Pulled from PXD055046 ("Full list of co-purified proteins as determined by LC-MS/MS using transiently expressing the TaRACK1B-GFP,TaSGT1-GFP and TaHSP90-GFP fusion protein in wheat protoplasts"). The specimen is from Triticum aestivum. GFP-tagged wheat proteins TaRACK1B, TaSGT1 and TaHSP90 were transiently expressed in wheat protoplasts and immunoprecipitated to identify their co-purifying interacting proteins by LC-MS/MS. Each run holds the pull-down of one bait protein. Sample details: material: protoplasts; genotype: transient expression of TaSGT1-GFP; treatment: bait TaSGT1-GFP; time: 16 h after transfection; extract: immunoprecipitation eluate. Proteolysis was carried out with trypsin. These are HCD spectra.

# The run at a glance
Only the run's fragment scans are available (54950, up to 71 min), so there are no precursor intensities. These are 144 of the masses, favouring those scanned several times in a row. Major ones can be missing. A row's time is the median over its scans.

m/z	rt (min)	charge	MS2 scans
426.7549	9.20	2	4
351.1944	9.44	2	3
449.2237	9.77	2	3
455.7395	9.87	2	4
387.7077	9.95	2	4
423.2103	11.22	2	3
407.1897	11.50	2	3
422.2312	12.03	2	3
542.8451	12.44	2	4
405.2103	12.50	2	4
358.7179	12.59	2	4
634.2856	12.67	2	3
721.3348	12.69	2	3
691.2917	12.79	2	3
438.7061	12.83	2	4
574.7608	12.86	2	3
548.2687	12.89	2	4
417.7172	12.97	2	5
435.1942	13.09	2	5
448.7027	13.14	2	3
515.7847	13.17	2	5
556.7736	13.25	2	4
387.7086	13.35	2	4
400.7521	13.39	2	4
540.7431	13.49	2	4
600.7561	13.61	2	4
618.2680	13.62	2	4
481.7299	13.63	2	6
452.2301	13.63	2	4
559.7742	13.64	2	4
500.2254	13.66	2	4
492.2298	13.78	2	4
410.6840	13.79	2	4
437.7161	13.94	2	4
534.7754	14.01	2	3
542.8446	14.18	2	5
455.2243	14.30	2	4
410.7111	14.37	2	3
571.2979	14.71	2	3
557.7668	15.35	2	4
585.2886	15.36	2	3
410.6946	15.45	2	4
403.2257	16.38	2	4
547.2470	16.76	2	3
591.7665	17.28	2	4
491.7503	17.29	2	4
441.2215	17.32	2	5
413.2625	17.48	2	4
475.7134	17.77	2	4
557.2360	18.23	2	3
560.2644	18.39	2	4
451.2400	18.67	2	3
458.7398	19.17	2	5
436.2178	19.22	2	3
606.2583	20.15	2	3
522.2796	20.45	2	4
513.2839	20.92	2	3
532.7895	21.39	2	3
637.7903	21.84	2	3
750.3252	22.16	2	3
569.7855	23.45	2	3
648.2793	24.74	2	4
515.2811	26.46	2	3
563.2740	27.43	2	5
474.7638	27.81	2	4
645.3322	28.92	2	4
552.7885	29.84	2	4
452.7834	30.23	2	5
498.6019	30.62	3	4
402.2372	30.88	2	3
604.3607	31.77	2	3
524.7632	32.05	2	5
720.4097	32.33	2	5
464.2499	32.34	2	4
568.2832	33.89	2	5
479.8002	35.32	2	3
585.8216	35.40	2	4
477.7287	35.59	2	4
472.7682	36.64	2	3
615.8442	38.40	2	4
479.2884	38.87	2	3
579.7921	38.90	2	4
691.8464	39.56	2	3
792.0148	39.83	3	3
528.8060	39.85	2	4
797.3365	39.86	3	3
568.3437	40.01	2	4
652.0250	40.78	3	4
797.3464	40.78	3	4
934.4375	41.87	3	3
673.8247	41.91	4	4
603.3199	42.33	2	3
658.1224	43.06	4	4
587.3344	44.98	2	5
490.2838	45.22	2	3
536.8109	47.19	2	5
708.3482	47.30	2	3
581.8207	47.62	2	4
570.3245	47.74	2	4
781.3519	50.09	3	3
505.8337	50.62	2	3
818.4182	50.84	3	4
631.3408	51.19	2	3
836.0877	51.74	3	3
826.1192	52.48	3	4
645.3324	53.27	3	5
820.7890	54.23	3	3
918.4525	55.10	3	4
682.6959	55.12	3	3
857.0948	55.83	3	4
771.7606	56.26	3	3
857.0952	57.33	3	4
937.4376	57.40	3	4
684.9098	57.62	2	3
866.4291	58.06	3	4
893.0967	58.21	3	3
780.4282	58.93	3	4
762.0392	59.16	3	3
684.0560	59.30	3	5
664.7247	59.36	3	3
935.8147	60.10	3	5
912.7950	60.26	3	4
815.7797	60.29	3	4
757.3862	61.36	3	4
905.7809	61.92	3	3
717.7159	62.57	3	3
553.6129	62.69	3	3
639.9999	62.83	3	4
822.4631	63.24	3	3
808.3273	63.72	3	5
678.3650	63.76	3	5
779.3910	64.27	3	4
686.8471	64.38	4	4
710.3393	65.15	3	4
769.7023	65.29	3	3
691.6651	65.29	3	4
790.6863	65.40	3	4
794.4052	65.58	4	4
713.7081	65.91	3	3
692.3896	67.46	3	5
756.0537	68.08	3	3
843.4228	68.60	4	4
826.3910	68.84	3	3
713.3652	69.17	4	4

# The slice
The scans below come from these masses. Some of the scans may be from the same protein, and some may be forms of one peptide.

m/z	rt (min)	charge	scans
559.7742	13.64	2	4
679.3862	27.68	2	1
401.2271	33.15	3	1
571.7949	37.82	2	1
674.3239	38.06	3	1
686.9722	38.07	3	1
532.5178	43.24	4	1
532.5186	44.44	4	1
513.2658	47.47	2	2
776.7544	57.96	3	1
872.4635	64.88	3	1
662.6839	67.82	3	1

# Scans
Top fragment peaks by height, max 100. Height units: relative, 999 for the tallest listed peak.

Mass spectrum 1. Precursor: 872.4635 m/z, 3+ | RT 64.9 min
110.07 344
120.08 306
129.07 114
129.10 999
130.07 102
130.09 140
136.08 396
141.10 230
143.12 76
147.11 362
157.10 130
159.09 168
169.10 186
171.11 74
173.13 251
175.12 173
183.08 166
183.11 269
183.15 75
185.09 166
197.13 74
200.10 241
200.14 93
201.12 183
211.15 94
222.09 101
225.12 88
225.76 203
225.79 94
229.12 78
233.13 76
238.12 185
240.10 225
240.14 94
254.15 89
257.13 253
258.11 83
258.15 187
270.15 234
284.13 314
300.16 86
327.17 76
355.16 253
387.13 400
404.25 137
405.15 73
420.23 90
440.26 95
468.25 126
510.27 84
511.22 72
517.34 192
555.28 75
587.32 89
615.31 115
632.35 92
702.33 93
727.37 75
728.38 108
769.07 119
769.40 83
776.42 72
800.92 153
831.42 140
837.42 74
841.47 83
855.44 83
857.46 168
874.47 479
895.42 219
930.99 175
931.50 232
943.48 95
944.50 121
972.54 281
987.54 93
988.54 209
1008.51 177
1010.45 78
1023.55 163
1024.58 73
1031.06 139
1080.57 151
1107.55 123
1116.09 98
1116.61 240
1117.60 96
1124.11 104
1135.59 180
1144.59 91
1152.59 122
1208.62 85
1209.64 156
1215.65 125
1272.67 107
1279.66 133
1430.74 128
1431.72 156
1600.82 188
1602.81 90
Leading candidate: ISSPADALFIGLGTHYVPSGDLGSLK
ID confidence: confident
Could also be: -
Source protein: 3-hydroxyisobutyryl-CoA hydrolase (CFC21_098780, A0A9R1LXP7)
Labelled peaks: 110.07 imm H | 120.08 imm F | 129.10 y1-H2O+ | 130.09 y1-NH3+ | 136.08 imm Y | 147.11 y1+ | 173.13 a2+ | 183.11 b2-H2O+ | 201.12 b2+ | 240.14 int(LGS-H2O) | 258.11 int(ADA) | 258.15 int(LGS) | 270.15 b3-H2O+ | 284.13 int(PAD) | 300.16 int(DAL) | 355.16 int(PADA) | 404.25 y4+ | 468.25 int(PADAL) | 517.34 y5+ | 615.31 int(PADALF) | 776.42 y8+ | 800.92 y16++ | 855.44 y9-H2O+ | 857.46 y17++ | 930.99 y18++ | 931.50 y18++ 13C | 972.54 y10+ | 987.54 y19++ | 1080.57 y21++ | 1107.55 y22-NH3++ | 1116.09 y22++ | 1117.60 y11-H2O+ | 1135.59 y11+ | 1272.67 y12+ | 1430.74 y14+ | 1600.82 y16+

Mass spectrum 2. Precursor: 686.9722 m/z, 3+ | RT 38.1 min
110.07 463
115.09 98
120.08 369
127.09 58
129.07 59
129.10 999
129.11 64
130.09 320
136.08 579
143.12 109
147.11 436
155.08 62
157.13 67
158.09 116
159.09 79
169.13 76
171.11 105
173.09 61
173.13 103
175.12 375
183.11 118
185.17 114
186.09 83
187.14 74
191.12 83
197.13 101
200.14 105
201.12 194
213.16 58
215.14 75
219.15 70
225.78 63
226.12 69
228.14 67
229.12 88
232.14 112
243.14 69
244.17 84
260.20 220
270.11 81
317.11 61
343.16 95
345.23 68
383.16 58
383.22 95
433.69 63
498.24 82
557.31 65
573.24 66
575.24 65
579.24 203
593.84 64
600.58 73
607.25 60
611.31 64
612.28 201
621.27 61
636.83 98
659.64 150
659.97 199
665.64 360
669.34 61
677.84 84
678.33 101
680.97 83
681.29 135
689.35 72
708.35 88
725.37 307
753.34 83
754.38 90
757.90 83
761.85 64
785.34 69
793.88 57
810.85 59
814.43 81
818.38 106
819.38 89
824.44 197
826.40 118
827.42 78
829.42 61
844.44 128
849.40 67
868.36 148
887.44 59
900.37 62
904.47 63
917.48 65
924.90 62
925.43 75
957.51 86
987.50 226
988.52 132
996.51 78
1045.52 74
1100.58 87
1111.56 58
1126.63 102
Leading candidate: RGM[Oxidation]SQLELEDEVQDDLK, carrying a potassium ion in place of a proton (+37.956 Da) at an undetermined site
ID confidence: unlikely
Could also be: -
Source protein: Coatomer subunit beta (LOC123069735, A0A9R1FJ52), if the peptide is right
Labelled peaks: 129.10 y1-H2O+ | 129.11 a1+ | 130.09 y1-NH3+ | 147.11 y1+ | 260.20 y2+ | 607.25 b10++ | 621.27 y10++ | 665.64 prec-CH4SO+++ | 680.97 prec-H2O+++ | 681.29 prec-NH3+++ | 689.35 b6+ | 785.34 b13++ | 818.38 b7+ | 900.37 b15++

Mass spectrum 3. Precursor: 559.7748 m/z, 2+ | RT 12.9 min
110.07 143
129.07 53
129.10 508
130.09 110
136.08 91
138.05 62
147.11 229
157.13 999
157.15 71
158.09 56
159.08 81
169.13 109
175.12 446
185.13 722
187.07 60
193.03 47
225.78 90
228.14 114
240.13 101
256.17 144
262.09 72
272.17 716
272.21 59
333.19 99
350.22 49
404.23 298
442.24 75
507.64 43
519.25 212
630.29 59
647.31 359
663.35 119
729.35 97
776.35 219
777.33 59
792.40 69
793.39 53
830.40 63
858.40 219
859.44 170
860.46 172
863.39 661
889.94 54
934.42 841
Leading candidate: ALASEQDASAR
ID confidence: confident
Could also be: -
Source protein: Coatomer subunit beta (LOC123069735, A0A9R1FJ52)
Labelled peaks: 157.13 a2+ | 158.09 y1-NH3+ | 159.08 int(AS) | 175.12 y1+ | 185.13 b2+ | 187.07 int(DA) | 256.17 b3+ | 333.19 y3+ | 404.23 y4+ | 519.25 y5+ | 630.29 y6-NH3+ | 647.31 y6+ | 776.35 y7+ | 863.39 y8+ | 934.42 y9+

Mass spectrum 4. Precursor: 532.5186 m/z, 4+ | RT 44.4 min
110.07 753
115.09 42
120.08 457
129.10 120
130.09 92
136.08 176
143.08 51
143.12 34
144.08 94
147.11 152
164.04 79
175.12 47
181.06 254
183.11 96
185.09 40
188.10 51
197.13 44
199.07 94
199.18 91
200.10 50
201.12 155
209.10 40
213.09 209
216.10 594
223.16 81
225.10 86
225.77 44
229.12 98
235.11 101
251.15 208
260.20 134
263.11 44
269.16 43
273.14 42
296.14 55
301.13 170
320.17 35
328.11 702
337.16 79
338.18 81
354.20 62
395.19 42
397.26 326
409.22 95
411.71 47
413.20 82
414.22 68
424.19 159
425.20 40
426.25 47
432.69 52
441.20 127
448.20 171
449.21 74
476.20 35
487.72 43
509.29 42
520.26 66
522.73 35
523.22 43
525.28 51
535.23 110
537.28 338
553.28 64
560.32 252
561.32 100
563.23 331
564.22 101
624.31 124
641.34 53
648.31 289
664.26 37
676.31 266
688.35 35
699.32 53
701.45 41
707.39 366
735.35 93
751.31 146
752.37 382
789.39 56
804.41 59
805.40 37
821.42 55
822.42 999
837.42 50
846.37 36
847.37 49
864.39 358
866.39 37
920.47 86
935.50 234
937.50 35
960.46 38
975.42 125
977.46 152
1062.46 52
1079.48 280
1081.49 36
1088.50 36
Leading candidate: SQISHAQPDDLIDFYHLK
ID confidence: probable
Could also be: -
Labelled peaks: 110.07 imm H | 120.08 imm F | 129.10 y1-H2O+ | 130.09 y1-NH3+ | 136.08 imm Y | 147.11 y1+ | 183.11 int(IS-H2O) | 185.09 int(PD-CO) | 188.10 a2+ | 199.07 b2-NH3+ | 200.10 int(AQ) | 201.12 int(IS) | 209.10 int(HA) | 213.09 int(PD) | 216.10 b2+ | 223.16 int(HL-CO) | 225.10 int(SH) | 229.12 int(DL) | 235.11 int(DF-CO) | 251.15 int(HL) | 260.20 y2+ | 263.11 int(DF) | 273.14 int(YH-CO) | 296.14 int(SHA) | 301.13 int(YH) | 320.17 int(ISH-H2O) | 328.11 int(PDD) | 337.16 int(HAQ) | 338.18 int(ISH) | 354.20 y5++ | 397.26 y3+ | 409.22 int(ISHA) | 411.71 y6++ | 414.22 int(YHL) | 424.19 int(SHAQ) | 441.20 int(PDDL) | 448.20 int(FYH) | 553.28 b5+ | 560.32 y4+ | 563.23 int(DFYH) | 624.31 b6+ | 688.35 y11++ | 707.39 y5+ | 735.35 b7-NH3+ | 752.37 b7+ | 804.41 y6-H2O+ | 822.42 y6+ | 935.50 y7+ | 1062.46 b10-NH3+ | 1079.48 b10+

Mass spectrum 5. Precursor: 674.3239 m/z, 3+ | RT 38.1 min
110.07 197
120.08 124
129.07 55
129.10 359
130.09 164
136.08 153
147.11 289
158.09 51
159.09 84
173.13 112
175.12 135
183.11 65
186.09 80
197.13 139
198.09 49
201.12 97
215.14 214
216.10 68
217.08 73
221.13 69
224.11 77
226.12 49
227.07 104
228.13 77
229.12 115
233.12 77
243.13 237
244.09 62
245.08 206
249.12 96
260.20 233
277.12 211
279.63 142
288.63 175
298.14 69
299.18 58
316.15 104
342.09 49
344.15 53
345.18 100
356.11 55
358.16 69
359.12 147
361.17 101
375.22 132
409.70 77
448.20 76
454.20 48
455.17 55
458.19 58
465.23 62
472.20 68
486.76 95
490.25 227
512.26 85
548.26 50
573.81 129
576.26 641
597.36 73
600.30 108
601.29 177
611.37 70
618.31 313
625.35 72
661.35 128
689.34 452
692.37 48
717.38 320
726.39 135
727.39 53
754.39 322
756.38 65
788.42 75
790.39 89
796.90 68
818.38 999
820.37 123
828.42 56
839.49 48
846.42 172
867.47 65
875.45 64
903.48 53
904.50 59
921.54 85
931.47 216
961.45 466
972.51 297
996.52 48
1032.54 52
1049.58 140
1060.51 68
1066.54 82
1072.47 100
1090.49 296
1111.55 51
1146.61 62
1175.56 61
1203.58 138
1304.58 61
Leading candidate: RGM[Oxidation]SQLELEDEVQDDLK
ID confidence: confident
Could also be: -
Source protein: Coatomer subunit beta (LOC123069735, A0A9R1FJ52)
Labelled peaks: 129.10 y1-H2O+ | 130.09 y1-NH3+ | 147.11 y1+ | 198.09 int(SQ-H2O) | 201.12 int(EV-CO) | 215.14 int(LE-CO) | 216.10 int(SQ) | 217.08 int(ED-CO) | 227.07 int(ED-H2O) | 228.13 int(VQ) | 229.12 int(EV) | 243.13 int(LE) | 244.09 int(QD) | 245.08 int(ED) | 260.20 y2+ | 279.63 b5-H2O++ | 288.63 b5++ | 344.15 int(DEV) | 345.18 b6++ | 358.16 int(LED) | 359.12 int(QDD) | 361.17 b3+ | 375.22 y3+ | 409.70 b7++ | 448.20 b4+ | 458.19 int(VQDD) | 490.25 y4+ | 512.26 b5-CH4SO+ | 548.26 a5+ | 576.26 b5+ | 600.30 y5-H2O+ | 601.29 y5-NH3+ | 618.31 y5+ | 625.35 b6-CH4SO+ | 661.35 a6+ | 689.34 b6+ | 717.38 y6+ | 754.39 b7-CH4SO+ | 790.39 a7+ | 818.38 b7+ | 828.42 y7-H2O+ | 846.42 y7+ | 867.47 b8-CH4SO+ | 931.47 b8+ | 961.45 y8+ | 996.52 b9-CH4SO+ | 1060.51 b9+ | 1072.47 y9-H2O+ | 1090.49 y9+ | 1203.58 y10+ | 1304.58 b11+

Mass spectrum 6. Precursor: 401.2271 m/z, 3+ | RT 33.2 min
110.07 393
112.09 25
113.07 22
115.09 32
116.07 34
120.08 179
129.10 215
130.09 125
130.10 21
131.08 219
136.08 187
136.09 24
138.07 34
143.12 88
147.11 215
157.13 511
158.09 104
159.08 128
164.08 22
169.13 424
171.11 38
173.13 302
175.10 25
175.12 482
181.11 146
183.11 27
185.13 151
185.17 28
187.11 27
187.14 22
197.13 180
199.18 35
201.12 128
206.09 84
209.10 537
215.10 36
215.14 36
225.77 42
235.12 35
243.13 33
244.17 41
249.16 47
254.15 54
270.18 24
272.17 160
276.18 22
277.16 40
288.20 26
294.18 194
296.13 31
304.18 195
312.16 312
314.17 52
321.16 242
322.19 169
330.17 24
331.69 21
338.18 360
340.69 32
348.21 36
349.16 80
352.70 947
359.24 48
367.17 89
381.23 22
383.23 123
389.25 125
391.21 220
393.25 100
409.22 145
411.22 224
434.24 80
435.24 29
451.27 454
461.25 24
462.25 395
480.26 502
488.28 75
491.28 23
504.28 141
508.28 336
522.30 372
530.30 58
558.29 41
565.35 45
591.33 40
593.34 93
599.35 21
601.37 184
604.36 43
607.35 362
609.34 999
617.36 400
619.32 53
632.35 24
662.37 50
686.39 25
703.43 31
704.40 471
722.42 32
Leading candidate: HALSAISAIYR
ID confidence: confident
Could also be: -
Source protein: Coatomer subunit beta (LOC123069735, A0A9R1FJ52)
Labelled peaks: 110.07 imm H | 112.09 imm R-NH3 | 131.08 int(SA-CO) | 136.08 imm Y | 157.13 int(AL-CO) | 158.09 y1-NH3+ | 159.08 int(SA) | 173.13 int(LS-CO) | 175.12 y1+ | 181.11 a2+ | 183.11 int(LS-H2O) | 185.13 int(AL) | 201.12 int(LS) | 209.10 b2+ | 304.18 b3-H2O+ | 321.16 y2-NH3+ | 322.19 b3+ | 331.69 b7-H2O++ | 338.18 y2+ | 340.69 b7++ | 381.23 a4+ | 391.21 b4-H2O+ | 409.22 b4+ | 434.24 y3-NH3+ | 451.27 y3+ | 462.25 b5-H2O+ | 480.26 b5+ | 488.28 y9-H2O++ | 522.30 y4+ | 565.35 a6+ | 591.33 y5-H2O+ | 593.34 b6+ | 609.34 y5+ | 662.37 b7-H2O+ | 722.42 y6+

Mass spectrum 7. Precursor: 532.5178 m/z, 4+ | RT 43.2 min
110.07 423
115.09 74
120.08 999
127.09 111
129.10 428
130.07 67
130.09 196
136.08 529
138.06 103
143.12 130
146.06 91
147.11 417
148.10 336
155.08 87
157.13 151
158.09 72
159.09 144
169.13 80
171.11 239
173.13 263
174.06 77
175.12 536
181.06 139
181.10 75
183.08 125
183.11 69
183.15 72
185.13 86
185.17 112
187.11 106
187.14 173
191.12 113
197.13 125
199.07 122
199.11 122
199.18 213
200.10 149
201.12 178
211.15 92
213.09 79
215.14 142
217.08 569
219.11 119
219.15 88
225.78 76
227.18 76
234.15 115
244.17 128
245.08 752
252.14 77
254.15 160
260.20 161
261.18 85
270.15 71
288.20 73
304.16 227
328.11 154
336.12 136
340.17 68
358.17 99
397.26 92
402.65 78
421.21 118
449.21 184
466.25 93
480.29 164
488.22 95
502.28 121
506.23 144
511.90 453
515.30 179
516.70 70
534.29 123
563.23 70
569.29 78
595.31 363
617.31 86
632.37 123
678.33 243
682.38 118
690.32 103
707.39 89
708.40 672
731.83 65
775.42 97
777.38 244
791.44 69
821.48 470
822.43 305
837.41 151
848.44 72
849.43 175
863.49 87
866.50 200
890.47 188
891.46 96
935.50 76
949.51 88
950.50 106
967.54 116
Leading candidate: AQISHAQP[Oxidation]DDLIDFYHLK
ID confidence: unlikely
Could also be: AQISH[Oxidation]AQPDDLIDFYHLK - unlikely
Source protein: a variant or close relative of Coatomer subunit beta (LOC123069735, A0A9R1FJ52), if the peptide is right
Labelled peaks under the best match: 110.07 imm H | 120.08 imm F | 129.10 y1-H2O+ | 130.09 y1-NH3+ | 136.08 imm Y | 147.11 y1+ | 183.08 b2-NH3+ | 200.10 b2+ | 260.20 y2+ | 397.26 y3+ | 563.23 int(DFYH) | 707.39 y5+ | 822.43 y6+ | 849.43 b8+ | 935.50 y7+

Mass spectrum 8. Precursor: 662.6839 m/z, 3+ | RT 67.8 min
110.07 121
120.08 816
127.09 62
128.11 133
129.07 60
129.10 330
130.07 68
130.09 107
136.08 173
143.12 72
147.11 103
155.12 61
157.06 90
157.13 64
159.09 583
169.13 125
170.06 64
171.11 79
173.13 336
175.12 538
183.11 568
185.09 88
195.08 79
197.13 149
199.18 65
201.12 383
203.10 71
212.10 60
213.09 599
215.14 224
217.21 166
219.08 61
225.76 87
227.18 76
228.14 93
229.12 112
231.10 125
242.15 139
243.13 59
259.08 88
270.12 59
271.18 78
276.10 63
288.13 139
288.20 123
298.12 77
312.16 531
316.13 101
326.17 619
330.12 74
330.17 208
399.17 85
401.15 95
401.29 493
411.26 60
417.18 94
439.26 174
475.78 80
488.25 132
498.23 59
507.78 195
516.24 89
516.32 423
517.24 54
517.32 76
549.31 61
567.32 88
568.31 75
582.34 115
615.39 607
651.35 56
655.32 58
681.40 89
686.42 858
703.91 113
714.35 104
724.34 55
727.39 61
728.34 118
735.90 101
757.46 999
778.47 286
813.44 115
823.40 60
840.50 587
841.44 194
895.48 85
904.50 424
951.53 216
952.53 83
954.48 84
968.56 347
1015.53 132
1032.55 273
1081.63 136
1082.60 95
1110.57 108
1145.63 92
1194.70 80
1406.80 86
Leading candidate: VTEWPDLLQM[Oxidation]AAVDLIR
ID confidence: confident
Could also be: -
Source protein: Coatomer subunit beta (LOC123069735, A0A9R1FJ52)
Labelled peaks: 143.12 int(AV-CO) | 159.09 imm W | 171.11 int(AV) | 173.13 a2+ | 175.12 y1+ | 183.11 b2-H2O+ | 185.09 int(PD-CO) | 199.18 int(LL-CO) | 201.12 b2+ | 203.10 int(TE-CO) | 213.09 int(PD) | 219.08 int(M[Oxidation]A) | 227.18 int(LL) | 229.12 int(DL) | 231.10 int(TE) | 242.15 int(LQ) | 271.18 y2-NH3+ | 276.10 int(QM[Oxidation]) | 288.13 int(EW-CO) | 288.20 y2+ | 298.12 int(EW-H2O) | 312.16 b3-H2O+ | 316.13 int(EW) | 326.17 int(PDL) | 330.17 b3+ | 399.17 int(WPD) | 401.29 y3+ | 417.18 int(TEW) | 439.26 int(PDLL) | 488.25 a4+ | 498.23 b4-H2O+ | 507.78 y9-H2O++ | 516.24 b4+ | 567.32 int(PDLLQ) | 615.39 y5+ | 686.42 y6+ | 703.91 y13-CH4SO++ | 714.35 int(PDLLQM[Oxidation]) | 727.39 y13-NH3++ | 728.34 b6+ | 735.90 y13++ | 757.46 y7+ | 823.40 b7-H2O+ | 840.50 y8-CH4SO+ | 904.50 y8+ | 968.56 y9-CH4SO+ | 1015.53 y9-NH3+ | 1032.55 y9+ | 1081.63 y10-CH4SO+ | 1145.63 y10+ | 1406.80 y13-CH4SO+

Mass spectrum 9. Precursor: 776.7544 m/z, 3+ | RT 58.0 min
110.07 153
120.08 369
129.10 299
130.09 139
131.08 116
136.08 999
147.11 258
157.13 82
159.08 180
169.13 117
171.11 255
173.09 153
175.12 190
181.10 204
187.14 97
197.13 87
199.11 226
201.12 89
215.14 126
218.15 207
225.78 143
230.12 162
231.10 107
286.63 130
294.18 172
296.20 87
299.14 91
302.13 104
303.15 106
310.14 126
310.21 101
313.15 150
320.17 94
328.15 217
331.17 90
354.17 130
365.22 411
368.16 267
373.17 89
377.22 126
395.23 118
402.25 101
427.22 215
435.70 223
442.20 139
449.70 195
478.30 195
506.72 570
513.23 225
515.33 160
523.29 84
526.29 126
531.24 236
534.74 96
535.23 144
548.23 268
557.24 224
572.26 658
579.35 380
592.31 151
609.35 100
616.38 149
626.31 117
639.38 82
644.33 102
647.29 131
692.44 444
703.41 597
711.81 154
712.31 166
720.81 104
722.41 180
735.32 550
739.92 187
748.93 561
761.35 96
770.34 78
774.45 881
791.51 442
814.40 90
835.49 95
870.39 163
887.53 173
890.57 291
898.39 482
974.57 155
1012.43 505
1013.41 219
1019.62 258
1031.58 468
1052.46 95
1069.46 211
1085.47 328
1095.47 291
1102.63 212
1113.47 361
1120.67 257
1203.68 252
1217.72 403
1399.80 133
Leading candidate: SAATEAISTPPVTAGSLASTLNLR
ID confidence: confident
Could also be: -
Source protein: Coatomer subunit beta (LOC123069735, A0A9R1FJ52)
Labelled peaks: 131.08 a2+ | 159.08 b2+ | 175.12 y1+ | 230.12 b3+ | 294.18 int(PPV) | 313.15 b4-H2O+ | 331.17 b4+ | 373.17 int(AATE) | 395.23 int(TPPV) | 402.25 y3+ | 442.20 b5-H2O+ | 513.23 b6-H2O+ | 515.33 y4+ | 523.29 int(PPVTAG) | 531.24 b6+ | 616.38 y5+ | 626.31 b7-H2O+ | 644.33 b7+ | 703.41 y6+ | 739.92 y15-H2O++ | 748.93 y15++ | 774.45 y7+ | 814.40 b9-H2O+ | 887.53 y8+ | 974.57 y9+ | 1031.58 y10+ | 1102.63 y11+ | 1203.68 y12+ | 1399.80 y14+

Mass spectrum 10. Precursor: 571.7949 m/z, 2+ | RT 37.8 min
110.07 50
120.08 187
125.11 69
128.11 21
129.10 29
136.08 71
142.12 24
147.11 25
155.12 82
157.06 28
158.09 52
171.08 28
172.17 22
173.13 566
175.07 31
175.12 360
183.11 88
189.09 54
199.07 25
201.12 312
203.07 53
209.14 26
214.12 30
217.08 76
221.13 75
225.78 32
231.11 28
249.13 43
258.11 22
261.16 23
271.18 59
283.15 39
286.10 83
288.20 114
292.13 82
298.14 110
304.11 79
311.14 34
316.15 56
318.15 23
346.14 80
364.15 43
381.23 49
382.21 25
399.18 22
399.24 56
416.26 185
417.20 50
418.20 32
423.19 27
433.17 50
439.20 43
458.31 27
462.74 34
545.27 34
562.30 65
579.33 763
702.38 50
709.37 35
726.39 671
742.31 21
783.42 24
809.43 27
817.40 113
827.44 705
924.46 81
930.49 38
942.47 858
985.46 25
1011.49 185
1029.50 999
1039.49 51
Leading candidate: LSDTFYQIR
ID confidence: confident
Could also be: -
Source protein: Coatomer subunit beta (LOC123069735, A0A9R1FJ52)
Labelled peaks: 120.08 imm F | 136.08 imm Y | 158.09 y1-NH3+ | 173.13 a2+ | 175.07 int(SD-CO) | 175.12 y1+ | 183.11 b2-H2O+ | 189.09 int(DT-CO) | 199.07 int(DT-H2O) | 201.12 b2+ | 203.07 int(SD) | 217.08 int(DT) | 221.13 int(TF-CO) | 231.11 int(TF-H2O) | 249.13 int(TF) | 271.18 y2-NH3+ | 283.15 int(FY-CO) | 286.10 int(SDT-H2O) | 288.20 y2+ | 292.13 int(YQ) | 298.14 b3-H2O+ | 304.11 int(SDT) | 311.14 int(FY) | 316.15 b3+ | 346.14 int(DTF-H2O) | 364.15 int(DTF) | 399.24 y3-NH3+ | 416.26 y3+ | 417.20 b4+ | 439.20 int(FYQ) | 462.74 y7-H2O++ | 562.30 y4-NH3+ | 579.33 y4+ | 709.37 y5-NH3+ | 726.39 y5+ | 809.43 y6-H2O+ | 827.44 y6+ | 924.46 y7-H2O+ | 942.47 y7+ | 1011.49 y8-H2O+ | 1029.50 y8+

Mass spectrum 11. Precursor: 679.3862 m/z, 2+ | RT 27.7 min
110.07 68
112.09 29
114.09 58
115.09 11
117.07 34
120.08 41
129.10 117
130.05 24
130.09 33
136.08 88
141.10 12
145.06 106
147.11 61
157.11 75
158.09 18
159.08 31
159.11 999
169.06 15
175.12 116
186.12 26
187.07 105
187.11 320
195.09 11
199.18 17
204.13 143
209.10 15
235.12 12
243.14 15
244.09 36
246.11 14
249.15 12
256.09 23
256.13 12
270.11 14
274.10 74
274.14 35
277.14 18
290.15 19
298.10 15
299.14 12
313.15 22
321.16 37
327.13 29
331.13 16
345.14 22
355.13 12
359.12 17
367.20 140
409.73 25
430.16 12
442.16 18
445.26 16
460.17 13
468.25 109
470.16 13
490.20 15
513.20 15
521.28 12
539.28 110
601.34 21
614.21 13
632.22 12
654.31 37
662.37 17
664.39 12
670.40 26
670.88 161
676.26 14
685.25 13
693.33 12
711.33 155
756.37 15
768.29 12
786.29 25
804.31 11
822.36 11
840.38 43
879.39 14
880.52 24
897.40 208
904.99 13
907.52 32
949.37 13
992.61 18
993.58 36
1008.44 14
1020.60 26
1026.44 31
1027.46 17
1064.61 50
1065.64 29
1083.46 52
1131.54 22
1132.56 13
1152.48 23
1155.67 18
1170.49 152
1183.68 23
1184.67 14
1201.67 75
Leading candidate: RHALSAISAIYR
ID confidence: confident
Could also be: -
Source protein: Coatomer subunit beta (LOC123069735, A0A9R1FJ52)
Labelled peaks: 110.07 imm H | 112.09 imm R-NH3 | 136.08 imm Y | 157.11 y1-H2O+ | 158.09 y1-NH3+ | 175.12 y1+ | 277.14 b2-NH3+ | 321.16 y2-NH3+ | 409.73 b8-H2O++ | 445.26 b9-H2O++ | 601.34 y11++ | 670.40 prec-H2O++ | 670.88 prec-NH3++ | 907.52 b9+ | 992.61 a10+ | 993.58 y9+ | 1020.60 b10+ | 1064.61 y10+ | 1155.67 a11+ | 1183.68 b11+ | 1201.67 y11+

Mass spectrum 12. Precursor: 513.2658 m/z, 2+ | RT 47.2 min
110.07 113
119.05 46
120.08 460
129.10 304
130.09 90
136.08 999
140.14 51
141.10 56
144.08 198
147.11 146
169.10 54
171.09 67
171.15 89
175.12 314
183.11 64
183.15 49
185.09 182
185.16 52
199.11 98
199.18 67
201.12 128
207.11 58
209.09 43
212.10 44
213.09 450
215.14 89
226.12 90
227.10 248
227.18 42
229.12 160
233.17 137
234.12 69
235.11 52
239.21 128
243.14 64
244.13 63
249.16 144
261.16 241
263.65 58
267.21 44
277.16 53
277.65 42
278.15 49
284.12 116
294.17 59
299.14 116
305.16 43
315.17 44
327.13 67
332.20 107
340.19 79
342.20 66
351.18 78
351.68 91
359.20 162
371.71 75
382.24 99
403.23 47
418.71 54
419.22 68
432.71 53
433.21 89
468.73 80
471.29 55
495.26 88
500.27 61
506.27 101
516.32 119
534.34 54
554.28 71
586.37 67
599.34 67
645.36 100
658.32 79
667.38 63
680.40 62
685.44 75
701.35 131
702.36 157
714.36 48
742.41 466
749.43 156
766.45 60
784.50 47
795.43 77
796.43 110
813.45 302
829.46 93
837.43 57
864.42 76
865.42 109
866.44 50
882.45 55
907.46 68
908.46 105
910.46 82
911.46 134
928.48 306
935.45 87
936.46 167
Leading candidate: PDAPELVER
ID confidence: confident
Could also be: -
Source protein: Coatomer subunit beta (LOC123069735, A0A9R1FJ52)
Labelled peaks: 175.12 y1+ | 185.09 a2+ | 213.09 b2+ | 284.12 b3+ | 340.19 int(PEL) | 342.20 int(ELV) | 371.71 y6++ | 403.23 y3+ | 516.32 y4+ | 645.36 y5+ | 742.41 y6+ | 813.45 y7+ | 910.46 y8-H2O+ | 911.46 y8-NH3+ | 928.48 y8+

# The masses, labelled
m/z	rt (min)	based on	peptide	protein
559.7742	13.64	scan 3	ALASEQDASAR	Coatomer subunit beta (A0A9R1FJ52)
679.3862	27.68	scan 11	RHALSAISAIYR	Coatomer subunit beta (A0A9R1FJ52)
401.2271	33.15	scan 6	HALSAISAIYR	Coatomer subunit beta (A0A9R1FJ52)
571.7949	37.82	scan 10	LSDTFYQIR	Coatomer subunit beta (A0A9R1FJ52)
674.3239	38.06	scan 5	RGM[Oxidation]SQLELEDEVQDDLK	Coatomer subunit beta (A0A9R1FJ52)
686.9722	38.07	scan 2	RGM[Oxidation]SQLELEDEVQDDLK with a potassium ion in place of a proton (+37.956 Da) (unlocalised) (only a guess)	Coatomer subunit beta (A0A9R1FJ52), if the peptide is right
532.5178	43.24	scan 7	AQISHAQP[Oxidation]DDLIDFYHLK (only a guess)	a variant or close relative of Coatomer subunit beta (A0A9R1FJ52), if the peptide is right
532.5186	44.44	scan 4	SQISHAQPDDLIDFYHLK	-
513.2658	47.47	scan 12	PDAPELVER	Coatomer subunit beta (A0A9R1FJ52)
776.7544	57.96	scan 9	SAATEAISTPPVTAGSLASTLNLR	Coatomer subunit beta (A0A9R1FJ52)
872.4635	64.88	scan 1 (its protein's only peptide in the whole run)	ISSPADALFIGLGTHYVPSGDLGSLK	3-hydroxyisobutyryl-CoA hydrolase (A0A9R1LXP7) (rests on one peptide)
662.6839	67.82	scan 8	VTEWPDLLQM[Oxidation]AAVDLIR	Coatomer subunit beta (A0A9R1FJ52)

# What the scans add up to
- Scans 3, 5, 6, 8, 9, 10, 11 and 12: 8 peptides of Coatomer subunit beta (LOC123069735, A0A9R1FJ52). These scans cover residues 149-160, 169-188, 214-230, 438-446, 526-549 and 684-700 of its 950 residues. Scans 2 and 7 may belong here too.